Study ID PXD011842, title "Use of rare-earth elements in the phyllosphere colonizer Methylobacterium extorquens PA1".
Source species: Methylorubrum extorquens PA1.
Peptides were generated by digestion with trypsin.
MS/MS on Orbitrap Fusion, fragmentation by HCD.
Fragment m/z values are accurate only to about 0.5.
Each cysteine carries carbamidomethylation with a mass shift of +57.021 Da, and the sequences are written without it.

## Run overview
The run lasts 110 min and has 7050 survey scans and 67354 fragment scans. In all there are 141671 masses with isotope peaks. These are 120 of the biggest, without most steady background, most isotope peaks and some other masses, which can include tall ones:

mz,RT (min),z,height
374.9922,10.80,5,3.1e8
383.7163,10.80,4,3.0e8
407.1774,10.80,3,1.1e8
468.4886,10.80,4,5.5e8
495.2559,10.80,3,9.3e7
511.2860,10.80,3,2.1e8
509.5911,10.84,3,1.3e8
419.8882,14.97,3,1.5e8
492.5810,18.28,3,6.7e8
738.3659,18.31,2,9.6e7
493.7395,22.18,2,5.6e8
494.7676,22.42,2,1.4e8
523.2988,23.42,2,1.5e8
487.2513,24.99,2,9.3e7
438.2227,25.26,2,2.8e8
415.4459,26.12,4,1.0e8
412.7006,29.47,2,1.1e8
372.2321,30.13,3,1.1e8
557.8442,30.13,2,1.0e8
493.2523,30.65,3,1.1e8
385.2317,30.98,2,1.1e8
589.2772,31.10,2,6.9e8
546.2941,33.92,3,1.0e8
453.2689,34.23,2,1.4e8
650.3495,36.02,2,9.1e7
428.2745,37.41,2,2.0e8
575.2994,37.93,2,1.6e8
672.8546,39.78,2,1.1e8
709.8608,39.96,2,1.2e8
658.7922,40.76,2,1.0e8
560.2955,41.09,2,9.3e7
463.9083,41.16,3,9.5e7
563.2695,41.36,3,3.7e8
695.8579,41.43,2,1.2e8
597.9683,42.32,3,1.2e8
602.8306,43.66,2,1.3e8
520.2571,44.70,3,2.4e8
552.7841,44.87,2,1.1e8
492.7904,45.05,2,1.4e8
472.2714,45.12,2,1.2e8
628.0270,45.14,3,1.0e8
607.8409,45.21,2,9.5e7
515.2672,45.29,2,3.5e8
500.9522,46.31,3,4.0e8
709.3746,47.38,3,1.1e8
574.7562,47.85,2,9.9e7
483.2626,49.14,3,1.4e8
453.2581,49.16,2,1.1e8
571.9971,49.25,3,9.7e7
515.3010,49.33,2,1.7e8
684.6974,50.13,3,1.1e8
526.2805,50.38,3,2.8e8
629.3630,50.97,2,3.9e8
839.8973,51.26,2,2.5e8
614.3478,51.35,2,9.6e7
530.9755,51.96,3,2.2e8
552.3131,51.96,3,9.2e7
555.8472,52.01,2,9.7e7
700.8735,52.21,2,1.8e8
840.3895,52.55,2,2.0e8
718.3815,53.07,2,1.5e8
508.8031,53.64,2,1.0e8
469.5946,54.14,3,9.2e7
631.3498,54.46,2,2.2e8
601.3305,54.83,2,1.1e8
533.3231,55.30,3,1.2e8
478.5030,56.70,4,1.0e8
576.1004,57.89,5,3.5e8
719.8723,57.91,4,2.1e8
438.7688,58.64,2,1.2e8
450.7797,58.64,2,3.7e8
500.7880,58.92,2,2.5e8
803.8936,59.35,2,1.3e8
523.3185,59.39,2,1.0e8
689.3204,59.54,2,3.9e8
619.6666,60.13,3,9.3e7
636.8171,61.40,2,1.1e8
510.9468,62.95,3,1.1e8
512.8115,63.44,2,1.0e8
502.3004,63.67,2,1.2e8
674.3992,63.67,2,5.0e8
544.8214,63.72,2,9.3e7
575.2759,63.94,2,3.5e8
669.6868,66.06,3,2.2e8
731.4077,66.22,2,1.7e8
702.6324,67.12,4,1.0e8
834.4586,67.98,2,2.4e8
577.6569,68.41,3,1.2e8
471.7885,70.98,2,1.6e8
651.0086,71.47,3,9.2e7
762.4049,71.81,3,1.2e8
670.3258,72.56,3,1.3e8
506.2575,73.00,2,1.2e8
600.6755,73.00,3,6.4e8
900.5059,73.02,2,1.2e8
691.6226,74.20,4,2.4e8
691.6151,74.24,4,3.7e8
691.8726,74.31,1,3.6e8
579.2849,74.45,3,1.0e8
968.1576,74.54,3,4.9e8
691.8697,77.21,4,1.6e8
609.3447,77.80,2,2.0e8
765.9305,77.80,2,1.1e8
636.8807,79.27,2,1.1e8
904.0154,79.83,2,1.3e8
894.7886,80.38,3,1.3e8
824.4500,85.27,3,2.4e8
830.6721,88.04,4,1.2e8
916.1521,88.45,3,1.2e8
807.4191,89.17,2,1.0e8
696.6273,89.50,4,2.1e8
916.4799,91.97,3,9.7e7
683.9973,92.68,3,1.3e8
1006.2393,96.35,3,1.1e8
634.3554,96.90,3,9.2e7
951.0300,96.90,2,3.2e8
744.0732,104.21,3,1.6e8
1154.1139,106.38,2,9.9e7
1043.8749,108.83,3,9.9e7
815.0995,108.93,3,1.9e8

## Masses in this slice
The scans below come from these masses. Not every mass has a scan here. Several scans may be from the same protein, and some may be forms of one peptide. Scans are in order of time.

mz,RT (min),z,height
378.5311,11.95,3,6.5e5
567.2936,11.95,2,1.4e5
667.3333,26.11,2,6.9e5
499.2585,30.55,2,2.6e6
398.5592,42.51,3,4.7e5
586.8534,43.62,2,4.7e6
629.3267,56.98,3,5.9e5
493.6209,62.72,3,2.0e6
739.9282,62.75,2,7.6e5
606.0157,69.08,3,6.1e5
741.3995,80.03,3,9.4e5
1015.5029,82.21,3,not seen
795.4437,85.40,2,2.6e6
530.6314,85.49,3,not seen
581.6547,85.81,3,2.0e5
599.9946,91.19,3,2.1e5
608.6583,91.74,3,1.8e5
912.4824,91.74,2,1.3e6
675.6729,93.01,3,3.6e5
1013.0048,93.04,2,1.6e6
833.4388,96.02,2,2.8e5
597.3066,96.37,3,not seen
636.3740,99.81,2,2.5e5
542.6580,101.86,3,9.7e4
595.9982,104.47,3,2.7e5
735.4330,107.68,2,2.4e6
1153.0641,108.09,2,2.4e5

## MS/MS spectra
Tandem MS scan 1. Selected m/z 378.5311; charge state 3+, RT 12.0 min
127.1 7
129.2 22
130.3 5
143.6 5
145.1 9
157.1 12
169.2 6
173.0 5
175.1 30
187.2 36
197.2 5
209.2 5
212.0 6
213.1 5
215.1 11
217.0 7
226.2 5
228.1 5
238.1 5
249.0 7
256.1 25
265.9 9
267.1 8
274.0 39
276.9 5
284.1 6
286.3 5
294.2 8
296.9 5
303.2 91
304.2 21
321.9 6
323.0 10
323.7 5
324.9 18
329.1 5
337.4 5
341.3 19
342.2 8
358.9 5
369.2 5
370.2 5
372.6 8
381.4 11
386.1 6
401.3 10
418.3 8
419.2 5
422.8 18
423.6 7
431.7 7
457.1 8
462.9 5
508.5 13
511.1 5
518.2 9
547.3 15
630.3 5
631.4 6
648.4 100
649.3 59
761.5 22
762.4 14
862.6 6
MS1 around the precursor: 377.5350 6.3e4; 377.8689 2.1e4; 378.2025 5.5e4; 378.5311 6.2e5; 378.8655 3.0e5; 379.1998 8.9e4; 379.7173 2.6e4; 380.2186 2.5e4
Annotation: 157.1 = b2, 175.1 = y1, 187.2 = b4 2+, 294.2 = b6 2+, 303.2 = y2, 324.9 = y5 2+, 381.4 = y6 2+, 401.3 = y3-NH3, 418.3 = y3, 422.8 = y7-H2O 2+, 431.7 = y7 2+, 518.2 = y9 2+, 547.3 = y4, 630.3 = y5-H2O, 648.4 = y5, 761.5 = y6
Rank 1: VGDTITEDKR - 99%

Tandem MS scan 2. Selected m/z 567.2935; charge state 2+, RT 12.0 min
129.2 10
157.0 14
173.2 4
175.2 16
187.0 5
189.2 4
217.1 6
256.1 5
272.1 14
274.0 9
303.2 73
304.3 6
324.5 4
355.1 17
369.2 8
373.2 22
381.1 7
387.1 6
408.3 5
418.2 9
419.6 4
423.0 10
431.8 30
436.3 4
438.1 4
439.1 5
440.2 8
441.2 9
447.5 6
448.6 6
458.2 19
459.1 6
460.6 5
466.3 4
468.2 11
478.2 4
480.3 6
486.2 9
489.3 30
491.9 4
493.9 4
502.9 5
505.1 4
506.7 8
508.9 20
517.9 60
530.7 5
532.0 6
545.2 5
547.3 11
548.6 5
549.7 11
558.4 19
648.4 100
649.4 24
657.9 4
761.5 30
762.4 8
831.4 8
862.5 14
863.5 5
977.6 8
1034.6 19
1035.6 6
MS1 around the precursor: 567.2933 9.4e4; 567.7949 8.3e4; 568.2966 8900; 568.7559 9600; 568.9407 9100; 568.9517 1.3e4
Same neutral mass as scan 1, in a different charge state and at about the same time. Recurring here: scan 1's y1, y2, y3, y4, y5, y6, y7 2+ and y9 2+.
Annotation: 129.2 = a2, 157.0 = b2, 175.2 = y1, 272.1 = b3, 303.2 = y2, 355.1 = b4-H2O, 373.2 = b4, 418.2 = y3, 431.8 = y7 2+, 468.2 = b5-H2O, 486.2 = b5, 489.3 = y8 2+, 508.9 = y9-H2O 2+, 517.9 = y9 2+, 547.3 = y4, 558.4 = p-H2O 2+, 648.4 = y5, 649.4 = y5 13C, 761.5 = y6, 762.4 = y6 13C, 831.4 = b8, 862.5 = y7, 863.5 = y7 13C, 977.6 = y8, 1034.6 = y9, 1035.6 = y9 13C
Rank 1: VGDTITEDKR - 99%

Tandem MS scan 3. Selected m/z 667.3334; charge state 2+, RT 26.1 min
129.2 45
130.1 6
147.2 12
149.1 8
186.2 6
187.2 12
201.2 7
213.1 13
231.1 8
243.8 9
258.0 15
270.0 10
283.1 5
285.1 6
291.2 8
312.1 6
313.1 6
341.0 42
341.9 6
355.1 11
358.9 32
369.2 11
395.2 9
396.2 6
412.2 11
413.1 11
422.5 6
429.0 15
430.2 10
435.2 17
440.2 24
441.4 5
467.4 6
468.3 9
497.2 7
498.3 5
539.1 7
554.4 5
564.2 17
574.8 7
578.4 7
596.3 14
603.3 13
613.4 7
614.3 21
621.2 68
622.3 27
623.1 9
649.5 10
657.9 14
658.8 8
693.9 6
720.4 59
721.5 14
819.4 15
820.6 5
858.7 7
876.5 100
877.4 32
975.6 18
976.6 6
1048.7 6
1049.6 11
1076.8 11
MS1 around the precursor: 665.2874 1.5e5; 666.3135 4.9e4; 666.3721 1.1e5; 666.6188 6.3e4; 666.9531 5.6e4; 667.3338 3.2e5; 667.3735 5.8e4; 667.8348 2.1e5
Annotation: 129.2 = b2, 147.2 = y1, 186.2 = y2-H2O, 187.2 = y2-NH3, 258.0 = b3, 291.2 = y3, 341.0 = b4-H2O, 358.9 = b4, 435.2 = y5, 440.2 = b5-H2O, 441.4 = b5-H2O 13C, 497.2 = b6-H2O, 539.1 = y12 2+, 564.2 = y6, 596.3 = b7-H2O, 603.3 = y13 2+ or y7-H2O, 614.3 = b7, 621.2 = y7, 622.3 = y7 13C, 720.4 = y8, 721.5 = y8 13C, 819.4 = y9, 820.6 = y9 13C, 876.5 = y10, 877.4 = y10 13C, 975.6 = y11, 976.6 = y11 13C, 1076.8 = y12
Rank 1: AGETVGVVGESGSGK - 99%

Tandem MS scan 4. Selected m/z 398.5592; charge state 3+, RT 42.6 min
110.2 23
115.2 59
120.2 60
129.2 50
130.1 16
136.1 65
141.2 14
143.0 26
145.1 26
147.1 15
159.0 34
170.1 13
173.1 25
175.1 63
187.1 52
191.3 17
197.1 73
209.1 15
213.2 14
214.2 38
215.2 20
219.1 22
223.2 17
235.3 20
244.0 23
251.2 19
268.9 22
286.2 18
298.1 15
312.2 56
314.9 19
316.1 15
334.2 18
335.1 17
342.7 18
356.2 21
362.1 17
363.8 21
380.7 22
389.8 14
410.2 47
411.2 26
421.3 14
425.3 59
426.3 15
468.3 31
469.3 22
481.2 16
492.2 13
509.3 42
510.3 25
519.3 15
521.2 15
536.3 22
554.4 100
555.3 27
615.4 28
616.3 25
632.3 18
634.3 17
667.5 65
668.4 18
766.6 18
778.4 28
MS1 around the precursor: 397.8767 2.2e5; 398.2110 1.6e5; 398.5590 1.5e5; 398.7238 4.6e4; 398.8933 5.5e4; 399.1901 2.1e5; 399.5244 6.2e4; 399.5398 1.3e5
Annotation: 110.2 = Imm-H, 175.1 = y1, 214.2 = a2, 312.2 = y2, 334.2 = y5 2+, 410.2 = b4-H2O, 425.3 = y3, 426.3 = y3 13C, 554.4 = y4, 555.3 = y4 13C, 667.5 = y5, 668.4 = y5 13C
Rank 1: QIGEVLEIHR - 99%

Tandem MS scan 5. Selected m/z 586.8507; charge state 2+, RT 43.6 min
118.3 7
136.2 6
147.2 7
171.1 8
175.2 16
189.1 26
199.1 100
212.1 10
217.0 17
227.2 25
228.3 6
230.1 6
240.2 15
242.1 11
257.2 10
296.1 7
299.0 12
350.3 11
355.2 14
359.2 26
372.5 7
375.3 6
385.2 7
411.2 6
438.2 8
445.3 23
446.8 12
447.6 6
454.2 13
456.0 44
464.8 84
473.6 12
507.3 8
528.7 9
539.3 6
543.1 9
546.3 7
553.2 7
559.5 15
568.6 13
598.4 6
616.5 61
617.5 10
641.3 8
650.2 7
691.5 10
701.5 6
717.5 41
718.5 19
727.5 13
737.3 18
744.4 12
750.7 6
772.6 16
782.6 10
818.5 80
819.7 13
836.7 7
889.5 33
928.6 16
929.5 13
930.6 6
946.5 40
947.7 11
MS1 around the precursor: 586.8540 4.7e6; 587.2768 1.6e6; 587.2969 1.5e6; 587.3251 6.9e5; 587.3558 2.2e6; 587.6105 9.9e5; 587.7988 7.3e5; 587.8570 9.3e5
Annotation: 175.2 = y1, 199.1 = a2, 227.2 = b2, 355.2 = b3, 359.2 = y3, 438.2 = b4-H2O, 464.8 = y9-H2O 2+, 539.3 = b5-H2O, 559.5 = y5, 598.4 = y6-H2O, 616.5 = y6, 617.5 = y6 13C, 717.5 = y7, 718.5 = y7 13C, 818.5 = y8, 928.6 = y9-H2O, 946.5 = y9, 947.7 = y9 13C
Rank 1: LIQTTGTVALR - 90%

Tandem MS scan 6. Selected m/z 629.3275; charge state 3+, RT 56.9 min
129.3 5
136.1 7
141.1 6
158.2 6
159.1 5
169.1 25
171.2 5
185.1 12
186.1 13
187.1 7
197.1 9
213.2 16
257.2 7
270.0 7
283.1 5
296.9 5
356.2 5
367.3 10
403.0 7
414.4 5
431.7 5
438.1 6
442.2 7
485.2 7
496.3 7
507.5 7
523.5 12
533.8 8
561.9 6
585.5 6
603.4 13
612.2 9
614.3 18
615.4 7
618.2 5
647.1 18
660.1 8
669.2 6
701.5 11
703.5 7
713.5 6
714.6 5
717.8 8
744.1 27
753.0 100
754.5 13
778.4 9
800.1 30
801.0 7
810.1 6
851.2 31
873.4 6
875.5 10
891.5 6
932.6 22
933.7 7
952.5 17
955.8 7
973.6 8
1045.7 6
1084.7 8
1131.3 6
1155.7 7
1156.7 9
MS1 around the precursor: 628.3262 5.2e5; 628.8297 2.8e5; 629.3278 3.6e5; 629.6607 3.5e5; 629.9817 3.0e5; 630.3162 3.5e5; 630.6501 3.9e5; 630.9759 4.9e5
Annotation: 158.2 = a2, 169.1 = b2-NH3, 186.1 = b2, 283.1 = b3, 414.4 = y4, 485.2 = y5, 614.3 = y6, 615.4 = y6 13C, 647.1 = y12 2+, 701.5 = b13 2+, 713.5 = y7, 744.1 = y14-H2O 2+, 753.0 = y14 2+, 851.2 = y16 2+, 1084.7 = y10, 1155.7 = y11
Rank 1: ANPVPDHAEELVEAGPLK - 99%

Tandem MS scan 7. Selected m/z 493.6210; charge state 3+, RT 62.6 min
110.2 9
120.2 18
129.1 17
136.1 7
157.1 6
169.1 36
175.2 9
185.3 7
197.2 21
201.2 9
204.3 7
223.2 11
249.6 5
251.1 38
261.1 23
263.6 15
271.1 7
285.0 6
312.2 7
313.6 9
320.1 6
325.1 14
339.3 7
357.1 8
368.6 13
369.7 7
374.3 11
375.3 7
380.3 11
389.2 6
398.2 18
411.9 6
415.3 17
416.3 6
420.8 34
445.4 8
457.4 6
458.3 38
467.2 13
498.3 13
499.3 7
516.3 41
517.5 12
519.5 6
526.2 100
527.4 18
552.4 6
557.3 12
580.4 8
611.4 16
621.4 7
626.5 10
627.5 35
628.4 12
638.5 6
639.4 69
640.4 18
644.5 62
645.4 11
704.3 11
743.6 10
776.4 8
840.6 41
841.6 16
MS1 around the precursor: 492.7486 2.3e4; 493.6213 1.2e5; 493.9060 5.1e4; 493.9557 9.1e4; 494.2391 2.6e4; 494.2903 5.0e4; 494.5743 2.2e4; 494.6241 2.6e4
Annotation: 120.2 = Imm-F, 129.1 = y1-H2O, 223.2 = a2 or y5 2+, 251.1 = b2, 261.1 = y3, 263.6 = b4 2+, 357.1 = y4-NH3, 374.3 = y4, 398.2 = b3, 420.8 = y9 2+, 445.4 = y5, 498.3 = y6-H2O or a4, 516.3 = y6, 517.5 = y6 13C, 526.2 = b4, 527.4 = b4 13C, 611.4 = a5, 621.4 = b5-H2O, 638.5 = b12 2+, 639.4 = b5, 640.4 = b5 13C, 644.5 = y7, 645.4 = y7 13C, 743.6 = y8, 840.6 = y9, 841.6 = y9 13C
Rank 1: HLFQIPVQAAIGGK - 99%

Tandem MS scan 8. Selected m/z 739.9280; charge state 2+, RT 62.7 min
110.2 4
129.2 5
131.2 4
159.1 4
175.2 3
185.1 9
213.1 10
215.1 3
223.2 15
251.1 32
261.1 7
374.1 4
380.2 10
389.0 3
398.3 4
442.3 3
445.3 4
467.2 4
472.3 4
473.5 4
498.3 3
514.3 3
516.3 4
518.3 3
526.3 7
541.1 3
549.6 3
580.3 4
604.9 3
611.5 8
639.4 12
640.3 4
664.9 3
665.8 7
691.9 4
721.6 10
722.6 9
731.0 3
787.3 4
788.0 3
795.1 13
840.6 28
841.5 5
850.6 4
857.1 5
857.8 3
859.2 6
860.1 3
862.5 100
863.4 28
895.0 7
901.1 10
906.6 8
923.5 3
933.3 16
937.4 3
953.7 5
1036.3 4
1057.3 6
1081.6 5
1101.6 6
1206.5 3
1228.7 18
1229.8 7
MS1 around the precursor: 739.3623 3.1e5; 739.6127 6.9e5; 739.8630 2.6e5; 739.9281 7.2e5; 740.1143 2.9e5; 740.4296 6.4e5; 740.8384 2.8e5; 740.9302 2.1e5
Same neutral mass as scan 7, in a different charge state and at about the same time. The peaks in common include that scan's b3, b4, b5, y3, y4, y5, y6 and y9.
Annotation: 129.2 = y1-H2O, 223.2 = a2, 251.1 = b2, 261.1 = y3, 374.1 = y4, 380.2 = b3-H2O, 398.3 = b3, 445.3 = y5, 516.3 = y6, 526.3 = b4, 639.4 = b5, 640.3 = b5 13C, 731.0 = p-H2O 2+, 840.6 = y9, 841.5 = y9 13C, 953.7 = y10, 1081.6 = y11, 1228.7 = y12, 1229.8 = y12 13C
Rank 1: HLFQIPVQAAIGGK - 99%

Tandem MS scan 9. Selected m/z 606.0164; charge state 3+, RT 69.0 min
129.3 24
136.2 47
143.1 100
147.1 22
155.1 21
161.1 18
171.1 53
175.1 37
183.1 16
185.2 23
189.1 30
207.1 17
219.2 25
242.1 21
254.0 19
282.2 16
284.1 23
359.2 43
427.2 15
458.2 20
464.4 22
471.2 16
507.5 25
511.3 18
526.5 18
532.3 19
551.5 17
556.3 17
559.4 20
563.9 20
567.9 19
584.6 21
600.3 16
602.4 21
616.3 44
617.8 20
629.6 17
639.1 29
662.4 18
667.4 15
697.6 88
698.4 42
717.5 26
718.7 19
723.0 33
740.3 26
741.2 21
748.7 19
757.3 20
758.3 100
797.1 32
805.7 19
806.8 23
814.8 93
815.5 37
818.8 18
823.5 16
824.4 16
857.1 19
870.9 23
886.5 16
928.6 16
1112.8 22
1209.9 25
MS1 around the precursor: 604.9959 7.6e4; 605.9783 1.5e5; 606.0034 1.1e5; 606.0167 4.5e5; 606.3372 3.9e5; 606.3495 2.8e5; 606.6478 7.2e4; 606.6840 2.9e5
Compared with scan 5, this peptide measures about 643.34 Da heavier. Shared peaks include scan 5's y1, y3, y5, y6 and y7.
Annotation: 161.1 = a2, 171.1 = b2-H2O, 175.1 = y1, 189.1 = b2, 284.1 = b3-H2O, 359.2 = y3, 458.2 = y4, 559.4 = y5, 600.3 = p-H2O 3+, 616.3 = y6, 629.6 = b12 2+, 717.5 = y7, 740.3 = b7-NH3, 757.3 = b7, 758.3 = y14 2+, 814.8 = y15 2+
Rank 1: STLADRLIQTTGTVALR - 99%

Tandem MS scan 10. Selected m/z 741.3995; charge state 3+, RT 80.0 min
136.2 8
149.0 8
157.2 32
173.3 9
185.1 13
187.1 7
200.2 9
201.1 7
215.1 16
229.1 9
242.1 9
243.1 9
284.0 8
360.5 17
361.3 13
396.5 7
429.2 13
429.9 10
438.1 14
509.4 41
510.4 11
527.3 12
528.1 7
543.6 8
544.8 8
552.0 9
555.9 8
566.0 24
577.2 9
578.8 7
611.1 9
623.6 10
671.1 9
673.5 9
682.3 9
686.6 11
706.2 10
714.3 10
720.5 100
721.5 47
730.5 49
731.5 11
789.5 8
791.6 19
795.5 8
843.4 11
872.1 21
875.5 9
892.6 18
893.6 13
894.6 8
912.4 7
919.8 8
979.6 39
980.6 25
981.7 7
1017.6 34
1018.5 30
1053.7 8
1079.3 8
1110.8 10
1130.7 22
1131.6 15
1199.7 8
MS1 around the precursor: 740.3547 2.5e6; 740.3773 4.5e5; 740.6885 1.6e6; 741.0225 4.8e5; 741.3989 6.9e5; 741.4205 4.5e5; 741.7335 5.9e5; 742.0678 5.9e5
Annotation: 136.2 = Imm-Y, 157.2 = y1-H2O, 200.2 = b3 2+, 215.1 = a2, 396.5 = y7 2+, 509.4 = b8 2+, 566.0 = b9 2+, 623.6 = y5, 720.5 = y6, 721.5 = y6 13C, 789.5 = b6, 791.6 = y7 or b14-H2O 2+, 875.5 = y8-NH3, 892.6 = y8, 979.6 = y9, 980.6 = y9 13C, 1017.6 = b8, 1130.7 = b9, 1131.6 = b9 13C
Rank 1: LEREFNLDLISTAPSVVYR - 99%

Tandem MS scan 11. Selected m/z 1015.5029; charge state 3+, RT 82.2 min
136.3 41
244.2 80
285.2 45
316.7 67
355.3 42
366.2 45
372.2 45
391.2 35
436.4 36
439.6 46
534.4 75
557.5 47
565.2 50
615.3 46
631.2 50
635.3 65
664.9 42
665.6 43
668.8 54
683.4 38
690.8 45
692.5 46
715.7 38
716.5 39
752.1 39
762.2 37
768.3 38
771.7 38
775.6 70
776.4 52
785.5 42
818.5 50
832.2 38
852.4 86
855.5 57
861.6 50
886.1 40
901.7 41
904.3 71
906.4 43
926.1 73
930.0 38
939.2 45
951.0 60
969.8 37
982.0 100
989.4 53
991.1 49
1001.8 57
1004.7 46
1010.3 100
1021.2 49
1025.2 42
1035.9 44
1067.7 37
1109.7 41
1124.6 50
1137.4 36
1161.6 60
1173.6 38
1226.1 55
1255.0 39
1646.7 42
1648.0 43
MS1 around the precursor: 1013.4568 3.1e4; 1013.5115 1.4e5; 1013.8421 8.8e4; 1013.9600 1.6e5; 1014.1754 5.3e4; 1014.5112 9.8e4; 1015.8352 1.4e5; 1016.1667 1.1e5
Annotation: 244.2 = y2, 775.6 = y7, 886.1 = y17 2+, 904.3 = y8, 1035.9 = b19 2+, 1137.4 = b10
Rank 1: ALSNYVMVMQHGQVVEEGPAEEIFAAPK - 90%

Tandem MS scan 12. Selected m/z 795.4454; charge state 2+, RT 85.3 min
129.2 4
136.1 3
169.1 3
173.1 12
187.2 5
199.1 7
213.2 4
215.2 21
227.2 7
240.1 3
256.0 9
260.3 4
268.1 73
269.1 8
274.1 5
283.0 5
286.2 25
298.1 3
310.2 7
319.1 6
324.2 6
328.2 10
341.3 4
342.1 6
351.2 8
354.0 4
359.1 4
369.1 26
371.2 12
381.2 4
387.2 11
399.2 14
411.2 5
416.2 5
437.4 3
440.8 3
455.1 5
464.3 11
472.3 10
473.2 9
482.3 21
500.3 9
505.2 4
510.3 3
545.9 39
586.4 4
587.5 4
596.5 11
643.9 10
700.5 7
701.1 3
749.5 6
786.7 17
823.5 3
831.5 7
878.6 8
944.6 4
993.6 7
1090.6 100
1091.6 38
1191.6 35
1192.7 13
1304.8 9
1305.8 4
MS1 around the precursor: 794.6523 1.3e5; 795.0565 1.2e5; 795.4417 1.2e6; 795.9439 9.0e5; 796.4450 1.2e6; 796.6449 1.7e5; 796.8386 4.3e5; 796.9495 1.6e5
Annotation: 129.2 = y1-H2O, 136.1 = Imm-Y, 173.1 = b2, 260.3 = y2, 268.1 = b3-H2O, 286.2 = b3, 341.3 = y3-H2O, 371.2 = a4, 381.2 = b4-H2O, 399.2 = b4, 416.2 = y4, 472.3 = a5, 482.3 = b5-H2O, 500.3 = b5, 545.9 = y10 2+, 586.4 = y6, 596.5 = y11 2+, 643.9 = y12-H2O 2+, 749.5 = y7, 786.7 = p-H2O 2+, 823.5 = b8-H2O, 878.6 = y8, 993.6 = y9, 1090.6 = y10, 1091.6 = y10 13C, 1191.6 = y11, 1192.7 = y11 13C, 1304.8 = y12, 1305.8 = y12 13C
Rank 1: ATILTPDEYLGGVLK - 99%

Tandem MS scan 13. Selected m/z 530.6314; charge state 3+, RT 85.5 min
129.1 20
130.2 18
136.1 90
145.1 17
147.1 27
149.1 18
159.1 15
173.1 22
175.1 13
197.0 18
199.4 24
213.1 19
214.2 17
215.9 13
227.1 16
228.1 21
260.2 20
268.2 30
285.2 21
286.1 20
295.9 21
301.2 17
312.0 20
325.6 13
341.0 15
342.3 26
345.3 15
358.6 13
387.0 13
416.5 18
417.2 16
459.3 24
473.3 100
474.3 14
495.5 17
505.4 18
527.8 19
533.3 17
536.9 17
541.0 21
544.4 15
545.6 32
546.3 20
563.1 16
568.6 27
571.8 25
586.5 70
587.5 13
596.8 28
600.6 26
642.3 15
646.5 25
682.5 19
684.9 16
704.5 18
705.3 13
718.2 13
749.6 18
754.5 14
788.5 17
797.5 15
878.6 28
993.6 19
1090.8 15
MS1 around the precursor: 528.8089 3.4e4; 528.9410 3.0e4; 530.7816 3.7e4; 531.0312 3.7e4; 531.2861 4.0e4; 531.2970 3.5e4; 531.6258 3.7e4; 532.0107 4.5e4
Same neutral mass as scan 12, in a different charge state and at about the same time. The peaks in common include scan 12's y2, y4, y6, y7, y8, y9, y10 and y10 2+.
Annotation: 129.1 = y1-H2O, 136.1 = Imm-Y, 145.1 = a2, 147.1 = y1, 173.1 = b2, 260.2 = y2, 268.2 = b3-H2O, 342.3 = y3-NH3, 416.5 = y4, 473.3 = y5, 474.3 = y5 13C, 545.6 = y10 2+, 586.5 = y6, 587.5 = y6 13C, 749.6 = y7, 878.6 = y8, 993.6 = y9, 1090.8 = y10
Rank 1: ATILTPDEYLGGVLK - 99%

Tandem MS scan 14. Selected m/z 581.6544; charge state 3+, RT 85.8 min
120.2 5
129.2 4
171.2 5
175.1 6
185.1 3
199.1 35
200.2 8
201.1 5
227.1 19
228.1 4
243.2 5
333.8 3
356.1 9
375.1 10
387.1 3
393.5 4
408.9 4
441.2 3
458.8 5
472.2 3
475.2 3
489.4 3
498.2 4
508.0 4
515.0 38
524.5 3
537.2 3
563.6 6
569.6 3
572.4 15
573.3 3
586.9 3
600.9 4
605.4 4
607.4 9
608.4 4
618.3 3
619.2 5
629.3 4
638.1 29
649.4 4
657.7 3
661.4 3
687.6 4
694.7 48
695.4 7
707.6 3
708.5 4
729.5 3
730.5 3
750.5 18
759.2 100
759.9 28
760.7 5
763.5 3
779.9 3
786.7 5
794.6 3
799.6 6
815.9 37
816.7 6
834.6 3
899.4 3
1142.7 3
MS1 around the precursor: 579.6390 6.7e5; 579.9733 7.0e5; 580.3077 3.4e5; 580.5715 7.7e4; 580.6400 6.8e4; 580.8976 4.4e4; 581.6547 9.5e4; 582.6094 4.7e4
Annotation: 175.1 = y1, 199.1 = a2, 227.1 = b2, 356.1 = b3, 375.1 = y3, 408.9 = y7 2+, 472.2 = y4-H2O, 515.0 = y9 2+, 572.4 = y10 2+, 638.1 = y11 2+, 694.7 = y12 2+, 759.2 = y13 2+ or y6, 815.9 = y14 2+
Rank 1: ILELMDLVGIRDAER - 99%

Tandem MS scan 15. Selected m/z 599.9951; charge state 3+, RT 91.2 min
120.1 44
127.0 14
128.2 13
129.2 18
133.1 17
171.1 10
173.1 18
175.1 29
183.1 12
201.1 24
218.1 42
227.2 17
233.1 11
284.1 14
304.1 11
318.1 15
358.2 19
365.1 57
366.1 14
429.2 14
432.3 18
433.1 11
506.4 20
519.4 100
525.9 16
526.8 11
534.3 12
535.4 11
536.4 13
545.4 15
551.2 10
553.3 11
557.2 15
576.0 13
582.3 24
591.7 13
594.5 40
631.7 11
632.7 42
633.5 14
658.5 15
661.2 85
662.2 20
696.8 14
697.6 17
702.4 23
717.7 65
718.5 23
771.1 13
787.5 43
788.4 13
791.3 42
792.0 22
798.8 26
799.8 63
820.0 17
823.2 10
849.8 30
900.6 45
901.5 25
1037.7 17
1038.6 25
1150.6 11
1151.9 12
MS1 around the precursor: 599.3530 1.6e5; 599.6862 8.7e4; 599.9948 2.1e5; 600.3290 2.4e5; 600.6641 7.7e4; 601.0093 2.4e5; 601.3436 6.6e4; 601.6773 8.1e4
Annotation: 120.1 = Imm-F, 133.1 = a1, 175.1 = y1, 218.1 = b2, 304.1 = y2, 365.1 = b3, 366.1 = b3 13C, 432.3 = y3, 506.4 = b9 2+, 519.4 = y8 2+, 545.4 = y4, 576.0 = y9 2+, 632.7 = y10 2+, 658.5 = y5, 661.2 = y11 2+, 717.7 = y12 2+, 787.5 = y6, 788.4 = y6 13C, 791.3 = y13 2+, 900.6 = y7, 901.5 = y7 13C, 1037.7 = y8, 1150.6 = y9
Rank 1: CGFLGLLHLEIIQER - 99%

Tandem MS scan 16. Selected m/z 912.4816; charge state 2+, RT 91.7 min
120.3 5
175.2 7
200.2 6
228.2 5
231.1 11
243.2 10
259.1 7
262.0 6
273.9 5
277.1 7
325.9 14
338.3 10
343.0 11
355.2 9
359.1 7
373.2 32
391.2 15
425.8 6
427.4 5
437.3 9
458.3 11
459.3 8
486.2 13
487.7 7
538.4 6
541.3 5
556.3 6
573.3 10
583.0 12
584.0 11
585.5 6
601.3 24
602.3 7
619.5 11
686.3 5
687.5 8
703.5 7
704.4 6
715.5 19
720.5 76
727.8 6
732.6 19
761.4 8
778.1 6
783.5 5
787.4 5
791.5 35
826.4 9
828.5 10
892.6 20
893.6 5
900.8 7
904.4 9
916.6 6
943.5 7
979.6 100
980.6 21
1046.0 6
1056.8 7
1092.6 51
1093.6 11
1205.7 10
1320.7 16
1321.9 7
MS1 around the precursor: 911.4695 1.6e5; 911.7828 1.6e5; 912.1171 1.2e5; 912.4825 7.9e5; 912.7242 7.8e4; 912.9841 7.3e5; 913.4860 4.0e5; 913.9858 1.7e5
Against scan 10, the neutral mass is about 398.23 Da lighter. Shared peaks include that scan's y6, y8 and y9. Shifted by that mass: that scan's b6 to 391.2 (b3 here), b8 to 619.5 (b5 here).
Annotation: 120.3 = Imm-F, 175.2 = y1, 259.1 = b2-H2O, 277.1 = b2, 338.3 = y2, 373.2 = b3-H2O, 391.2 = b3, 437.3 = y3, 486.2 = b4-H2O, 601.3 = b5-H2O, 619.5 = b5, 703.5 = y6-NH3, 715.5 = b6-NH3, 720.5 = y6, 791.5 = y7, 828.5 = b7-NH3, 892.6 = y8, 893.6 = y8 13C, 979.6 = y9, 980.6 = y9 13C, 1092.6 = y10, 1093.6 = y10 13C, 1205.7 = y11, 1320.7 = y12, 1321.9 = y12 13C
Rank 1: EFNLDLISTAPSVVYR - 99%

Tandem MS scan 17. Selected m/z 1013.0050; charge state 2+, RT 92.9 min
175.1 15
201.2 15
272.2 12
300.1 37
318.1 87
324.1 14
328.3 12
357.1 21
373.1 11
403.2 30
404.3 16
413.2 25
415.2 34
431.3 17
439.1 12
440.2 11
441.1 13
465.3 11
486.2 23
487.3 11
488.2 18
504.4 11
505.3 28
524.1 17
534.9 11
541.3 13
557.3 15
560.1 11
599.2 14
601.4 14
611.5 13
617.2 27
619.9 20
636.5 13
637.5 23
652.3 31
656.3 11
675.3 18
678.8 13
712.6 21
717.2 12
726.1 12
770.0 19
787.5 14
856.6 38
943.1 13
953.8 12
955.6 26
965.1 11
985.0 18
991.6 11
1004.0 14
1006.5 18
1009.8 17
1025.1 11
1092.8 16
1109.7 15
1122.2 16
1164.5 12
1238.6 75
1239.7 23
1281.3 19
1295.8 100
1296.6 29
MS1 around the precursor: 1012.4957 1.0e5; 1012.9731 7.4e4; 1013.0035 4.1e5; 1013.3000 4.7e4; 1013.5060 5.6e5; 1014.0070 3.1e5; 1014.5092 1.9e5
Annotation: 175.1 = a2, 300.1 = b3-H2O, 318.1 = b3, 403.2 = a4, 404.3 = y4, 413.2 = b4-H2O, 431.3 = b4, 488.2 = b5, 505.3 = y5, 599.2 = b6-H2O, 617.2 = b6, 619.9 = y12 2+, 652.3 = y6, 787.5 = b8, 856.6 = y8, 955.6 = y9, 1004.0 = p-H2O 2+, 1238.6 = y12, 1239.7 = y12 13C, 1295.8 = y13, 1296.6 = y13 13C
Rank 1: MADIGELGPGEVGFFTGSIK - 99%

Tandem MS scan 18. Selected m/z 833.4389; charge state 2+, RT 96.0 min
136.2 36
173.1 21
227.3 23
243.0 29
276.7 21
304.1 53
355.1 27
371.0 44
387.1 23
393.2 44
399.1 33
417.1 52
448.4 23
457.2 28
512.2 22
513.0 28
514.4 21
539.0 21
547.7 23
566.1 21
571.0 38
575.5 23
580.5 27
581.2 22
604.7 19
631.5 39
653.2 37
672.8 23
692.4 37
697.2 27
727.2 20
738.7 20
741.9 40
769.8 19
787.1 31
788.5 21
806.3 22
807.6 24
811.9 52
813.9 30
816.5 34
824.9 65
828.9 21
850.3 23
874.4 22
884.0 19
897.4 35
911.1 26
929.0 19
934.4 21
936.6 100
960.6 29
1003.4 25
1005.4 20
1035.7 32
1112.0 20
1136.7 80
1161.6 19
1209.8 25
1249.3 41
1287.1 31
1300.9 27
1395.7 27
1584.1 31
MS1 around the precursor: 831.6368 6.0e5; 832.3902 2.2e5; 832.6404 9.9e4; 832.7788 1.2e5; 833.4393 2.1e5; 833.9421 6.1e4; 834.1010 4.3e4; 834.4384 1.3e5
Annotation: 304.1 = b3, 393.2 = y3, 417.1 = b4, 512.2 = b5-H2O, 631.5 = b6, 692.4 = y6, 807.6 = y7, 824.9 = p-H2O 2+, 936.6 = y8, 1035.7 = y9, 1136.7 = y10
Rank 1: SDTLLTVEDLSVAFR - 99%

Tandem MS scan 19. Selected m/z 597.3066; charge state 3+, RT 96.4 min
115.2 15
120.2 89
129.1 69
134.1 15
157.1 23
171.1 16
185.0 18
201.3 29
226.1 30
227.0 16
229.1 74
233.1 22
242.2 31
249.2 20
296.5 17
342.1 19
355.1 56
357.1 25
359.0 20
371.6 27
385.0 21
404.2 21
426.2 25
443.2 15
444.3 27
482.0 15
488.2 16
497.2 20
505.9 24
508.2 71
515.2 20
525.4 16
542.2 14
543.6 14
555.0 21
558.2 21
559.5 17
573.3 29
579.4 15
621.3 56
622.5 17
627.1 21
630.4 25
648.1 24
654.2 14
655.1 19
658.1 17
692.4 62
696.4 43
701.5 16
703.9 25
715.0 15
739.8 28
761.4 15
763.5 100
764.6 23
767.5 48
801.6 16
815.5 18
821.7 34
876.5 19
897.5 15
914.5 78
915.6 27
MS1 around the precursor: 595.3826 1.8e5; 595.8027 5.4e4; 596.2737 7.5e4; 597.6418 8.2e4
Annotation: 120.2 = Imm-F, 134.1 = y1, 229.1 = b2, 249.2 = y2, 508.2 = y4, 621.3 = y5, 622.5 = y5 13C, 692.4 = y6, 696.4 = b6, 763.5 = y7, 764.6 = y7 13C, 767.5 = b7, 876.5 = y8, 914.5 = b8, 915.6 = b8 13C
Rank 1: VEIPQEAFIAALKMDD - 99%

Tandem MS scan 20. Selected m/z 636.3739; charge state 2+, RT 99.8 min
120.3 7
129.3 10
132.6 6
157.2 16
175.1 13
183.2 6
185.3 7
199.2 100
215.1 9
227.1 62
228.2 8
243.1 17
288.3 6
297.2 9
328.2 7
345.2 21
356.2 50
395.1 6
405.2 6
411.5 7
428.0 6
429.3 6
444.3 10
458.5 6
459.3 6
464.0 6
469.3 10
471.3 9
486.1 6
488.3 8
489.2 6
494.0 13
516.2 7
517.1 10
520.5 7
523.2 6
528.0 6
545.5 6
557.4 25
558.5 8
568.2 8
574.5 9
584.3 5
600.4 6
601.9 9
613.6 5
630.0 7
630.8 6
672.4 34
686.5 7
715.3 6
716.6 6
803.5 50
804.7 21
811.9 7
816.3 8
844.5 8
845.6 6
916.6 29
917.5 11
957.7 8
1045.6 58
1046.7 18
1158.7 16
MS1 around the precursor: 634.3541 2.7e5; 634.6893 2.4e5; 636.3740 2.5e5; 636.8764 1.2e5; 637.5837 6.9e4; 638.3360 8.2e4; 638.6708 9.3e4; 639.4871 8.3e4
Compared with scan 14, this peptide measures about 471.21 Da lighter. Shared peaks include scan 14's b2, b3 and y1.
Annotation: 157.2 = y1-H2O, 175.1 = y1, 199.2 = a2, 227.1 = b2, 288.3 = y2, 345.2 = y3, 356.2 = b3, 444.3 = y4, 469.3 = b4, 557.4 = y5, 558.5 = y5 13C, 600.4 = b5, 672.4 = y6, 715.3 = b6, 803.5 = y7, 804.7 = y7 13C, 916.6 = y8, 917.5 = y8 13C, 1045.6 = y9, 1046.7 = y9 13C, 1158.7 = y10
Rank 1: ILELMDLVGIR - 99%

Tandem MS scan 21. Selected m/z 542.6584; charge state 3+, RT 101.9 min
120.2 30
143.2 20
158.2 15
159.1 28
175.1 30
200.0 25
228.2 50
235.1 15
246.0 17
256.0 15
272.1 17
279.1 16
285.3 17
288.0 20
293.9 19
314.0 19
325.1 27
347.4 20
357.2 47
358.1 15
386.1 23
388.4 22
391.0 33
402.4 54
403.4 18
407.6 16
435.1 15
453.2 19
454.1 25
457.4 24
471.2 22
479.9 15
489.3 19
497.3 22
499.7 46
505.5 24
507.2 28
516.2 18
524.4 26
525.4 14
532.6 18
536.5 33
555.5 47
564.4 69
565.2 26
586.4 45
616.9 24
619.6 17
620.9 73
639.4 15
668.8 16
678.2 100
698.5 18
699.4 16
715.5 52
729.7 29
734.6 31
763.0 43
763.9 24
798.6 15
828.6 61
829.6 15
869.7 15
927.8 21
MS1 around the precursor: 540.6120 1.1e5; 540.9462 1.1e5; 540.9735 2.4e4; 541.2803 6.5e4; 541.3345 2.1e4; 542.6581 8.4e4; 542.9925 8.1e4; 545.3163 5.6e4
Annotation: 159.1 = b2, 175.1 = y1, 285.3 = y2-H2O, 293.9 = y5 2+, 391.0 = b8-H2O 2+, 402.4 = y3, 403.4 = y3 13C, 499.7 = y9 2+, 564.4 = y10 2+, 586.4 = y5, 620.9 = y11 2+, 678.2 = y12 2+, 698.5 = y6-NH3, 715.5 = y6, 734.6 = y13 2+, 763.0 = y14 2+, 798.6 = b8, 828.6 = y7, 829.6 = y7 13C, 927.8 = y8
Rank 1: TGLNIEAVLEAIVKR - 99%

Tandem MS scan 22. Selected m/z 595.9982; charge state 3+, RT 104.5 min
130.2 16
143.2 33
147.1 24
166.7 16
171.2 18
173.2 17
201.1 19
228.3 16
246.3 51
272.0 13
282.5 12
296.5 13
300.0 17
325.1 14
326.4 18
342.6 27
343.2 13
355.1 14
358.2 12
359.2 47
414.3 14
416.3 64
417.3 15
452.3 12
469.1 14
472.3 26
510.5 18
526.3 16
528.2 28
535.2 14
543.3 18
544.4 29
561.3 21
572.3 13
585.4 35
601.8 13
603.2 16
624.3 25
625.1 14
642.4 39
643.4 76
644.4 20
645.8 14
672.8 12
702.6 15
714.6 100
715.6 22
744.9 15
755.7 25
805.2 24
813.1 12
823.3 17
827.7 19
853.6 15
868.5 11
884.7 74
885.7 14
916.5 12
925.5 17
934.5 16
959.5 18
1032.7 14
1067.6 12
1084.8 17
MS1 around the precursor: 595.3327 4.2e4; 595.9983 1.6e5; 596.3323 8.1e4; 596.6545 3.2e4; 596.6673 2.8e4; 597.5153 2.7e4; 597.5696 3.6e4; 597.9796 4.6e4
Annotation: 147.1 = y1, 201.1 = b2-H2O, 228.3 = y2-H2O, 246.3 = y2, 359.2 = y3, 416.3 = y4, 417.3 = y4 13C, 472.3 = b5-H2O, 526.3 = y5-H2O, 544.4 = y5, 572.3 = b12 2+, 585.4 = b6-H2O, 603.2 = b6, 643.4 = y6, 644.4 = y6 13C, 702.6 = b7, 714.6 = y7 or b15 2+, 884.7 = y9, 885.7 = y9 13C, 959.5 = b10, 1084.8 = y11
Rank 1: MSVGDIVAEGLAVQGLVK - 99%

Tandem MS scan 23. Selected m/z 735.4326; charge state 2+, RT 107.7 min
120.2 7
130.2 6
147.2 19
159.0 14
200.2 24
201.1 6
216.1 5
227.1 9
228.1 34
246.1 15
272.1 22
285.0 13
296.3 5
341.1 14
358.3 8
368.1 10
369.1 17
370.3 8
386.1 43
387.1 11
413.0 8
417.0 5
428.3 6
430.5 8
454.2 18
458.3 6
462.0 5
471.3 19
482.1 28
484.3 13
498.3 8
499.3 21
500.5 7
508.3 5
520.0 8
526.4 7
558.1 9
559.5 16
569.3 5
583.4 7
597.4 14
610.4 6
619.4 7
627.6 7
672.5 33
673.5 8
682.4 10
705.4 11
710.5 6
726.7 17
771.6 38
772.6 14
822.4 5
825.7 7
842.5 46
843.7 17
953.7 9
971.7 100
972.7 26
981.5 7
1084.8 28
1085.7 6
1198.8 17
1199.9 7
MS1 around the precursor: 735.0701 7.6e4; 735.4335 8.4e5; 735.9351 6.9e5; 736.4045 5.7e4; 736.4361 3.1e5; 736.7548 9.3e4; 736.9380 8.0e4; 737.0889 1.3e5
Against scan 21, this peptide measures about 156.10 Da lighter. Recurring here: that scan's b2. Moved by the same mass: that scan's y3 to 246.1 (y2 here), y5 to 430.5 (y4 here), y6 to 559.5 (y5 here), y7 to 672.5 (y6 here), y8 to 771.6 (y7 here).
Annotation: 130.2 = y1-NH3, 147.2 = y1, 159.0 = b2, 228.1 = y2-H2O, 246.1 = y2, 272.1 = b3, 358.3 = a4, 368.1 = b4-H2O, 369.1 = b4-NH3, 386.1 = b4, 387.1 = b4 13C, 430.5 = y4, 471.3 = a5, 482.1 = b5-NH3, 499.3 = b5, 559.5 = y5, 610.4 = b6-H2O, 672.5 = y6, 673.5 = y6 13C, 682.4 = b7-NH3, 726.7 = p-H2O 2+, 771.6 = y7, 772.6 = y7 13C, 842.5 = y8, 953.7 = y9-H2O, 971.7 = y9, 972.7 = y9 13C, 1084.8 = y10, 1085.7 = y10 13C, 1198.8 = y11, 1199.9 = y11 13C
Rank 1: TGLNIEAVLEAIVK - 99%

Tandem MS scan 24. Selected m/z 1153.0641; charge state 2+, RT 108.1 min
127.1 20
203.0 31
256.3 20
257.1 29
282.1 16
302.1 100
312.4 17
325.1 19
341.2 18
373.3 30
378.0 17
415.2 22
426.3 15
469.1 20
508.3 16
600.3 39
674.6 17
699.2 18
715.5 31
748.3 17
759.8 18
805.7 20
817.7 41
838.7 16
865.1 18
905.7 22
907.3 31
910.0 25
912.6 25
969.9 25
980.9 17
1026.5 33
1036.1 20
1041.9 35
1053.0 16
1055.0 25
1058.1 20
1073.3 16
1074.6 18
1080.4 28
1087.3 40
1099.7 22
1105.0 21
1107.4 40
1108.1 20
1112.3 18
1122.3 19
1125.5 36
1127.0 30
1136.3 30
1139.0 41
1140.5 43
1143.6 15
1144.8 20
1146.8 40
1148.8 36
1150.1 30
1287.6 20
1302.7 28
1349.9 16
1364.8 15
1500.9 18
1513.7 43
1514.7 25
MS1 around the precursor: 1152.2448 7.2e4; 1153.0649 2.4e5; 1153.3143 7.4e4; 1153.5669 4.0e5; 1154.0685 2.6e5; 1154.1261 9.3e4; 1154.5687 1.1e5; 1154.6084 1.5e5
Annotation: 203.0 = b2, 302.1 = b3, 600.3 = y4, 715.5 = y5, 748.3 = y12-H2O 2+, 1513.7 = y12, 1514.7 = y12 13C
Rank 1: AMVVYDLPLNEVVFDFYDR - 40%

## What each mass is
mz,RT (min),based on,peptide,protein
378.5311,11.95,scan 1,VGDTITEDKR,lepA
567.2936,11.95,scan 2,VGDTITEDKR,lepA
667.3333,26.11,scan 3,AGETVGVVGESGSGK,ABC transporter related (B7KXI2)
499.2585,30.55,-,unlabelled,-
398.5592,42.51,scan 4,QIGEVLEIHR,ABC transporter related (B7KXI2)
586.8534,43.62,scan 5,LIQTTGTVALR,lepA
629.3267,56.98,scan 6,ANPVPDHAEELVEAGPLK,ABC transporter related (B7KXI2)
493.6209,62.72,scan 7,HLFQIPVQAAIGGK,lepA
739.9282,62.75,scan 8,HLFQIPVQAAIGGK,lepA
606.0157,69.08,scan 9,STLADRLIQTTGTVALR,lepA
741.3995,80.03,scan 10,LEREFNLDLISTAPSVVYR,lepA
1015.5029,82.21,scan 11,ALSNYVMVMQHGQVVEEGPAEEIFAAPK,a variant or close relative of ABC transporter related (B7KXI2)
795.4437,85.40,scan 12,ATILTPDEYLGGVLK,lepA
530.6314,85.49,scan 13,ATILTPDEYLGGVLK,lepA
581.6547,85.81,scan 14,ILELMDLVGIRDAER,ABC transporter related (B7KXI2)
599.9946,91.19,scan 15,CGFLGLLHLEIIQER,lepA
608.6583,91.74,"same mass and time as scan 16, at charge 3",EFNLDLISTAPSVVYR,lepA
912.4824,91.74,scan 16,EFNLDLISTAPSVVYR,lepA
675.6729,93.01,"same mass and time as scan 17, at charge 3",MADIGELGPGEVGFFTGSIK,lepA
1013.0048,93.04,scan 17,MADIGELGPGEVGFFTGSIK,lepA
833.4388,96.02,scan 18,SDTLLTVEDLSVAFR,ABC transporter related (B7KXI2)
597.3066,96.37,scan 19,VEIPQEAFIAALKMDD,lepA
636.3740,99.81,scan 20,ILELMDLVGIR,ABC transporter related (B7KXI2)
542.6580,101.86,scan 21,TGLNIEAVLEAIVKR,lepA
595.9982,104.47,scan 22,MSVGDIVAEGLAVQGLVK,ABC transporter related (B7KXI2)
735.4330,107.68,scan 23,TGLNIEAVLEAIVK,lepA
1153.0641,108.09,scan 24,AMVVYDLPLNEVVFDFYDR (only a guess),"lepA, if the peptide is right"

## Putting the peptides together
- Scans 1, 2, 5, 7, 8, 9, 10, 12, 13, 15, 16, 17, 19, 21 and 23: 12 peptides of Elongation factor 4 (lepA, B7KR78, Methylorubrum extorquens). These scans cover residues 23-39, 170-184, 249-268, 275-284, 345-378, 411-425, 527-540 and 586-601 of its 601 residues. Scan 24 may belong here too.
- Scans 3, 4, 6, 11, 14, 18, 20 and 22: 8 peptides of ABC transporter related (Mchl_2209, B7KXI2, Methylorubrum extorquens) or of its close relatives.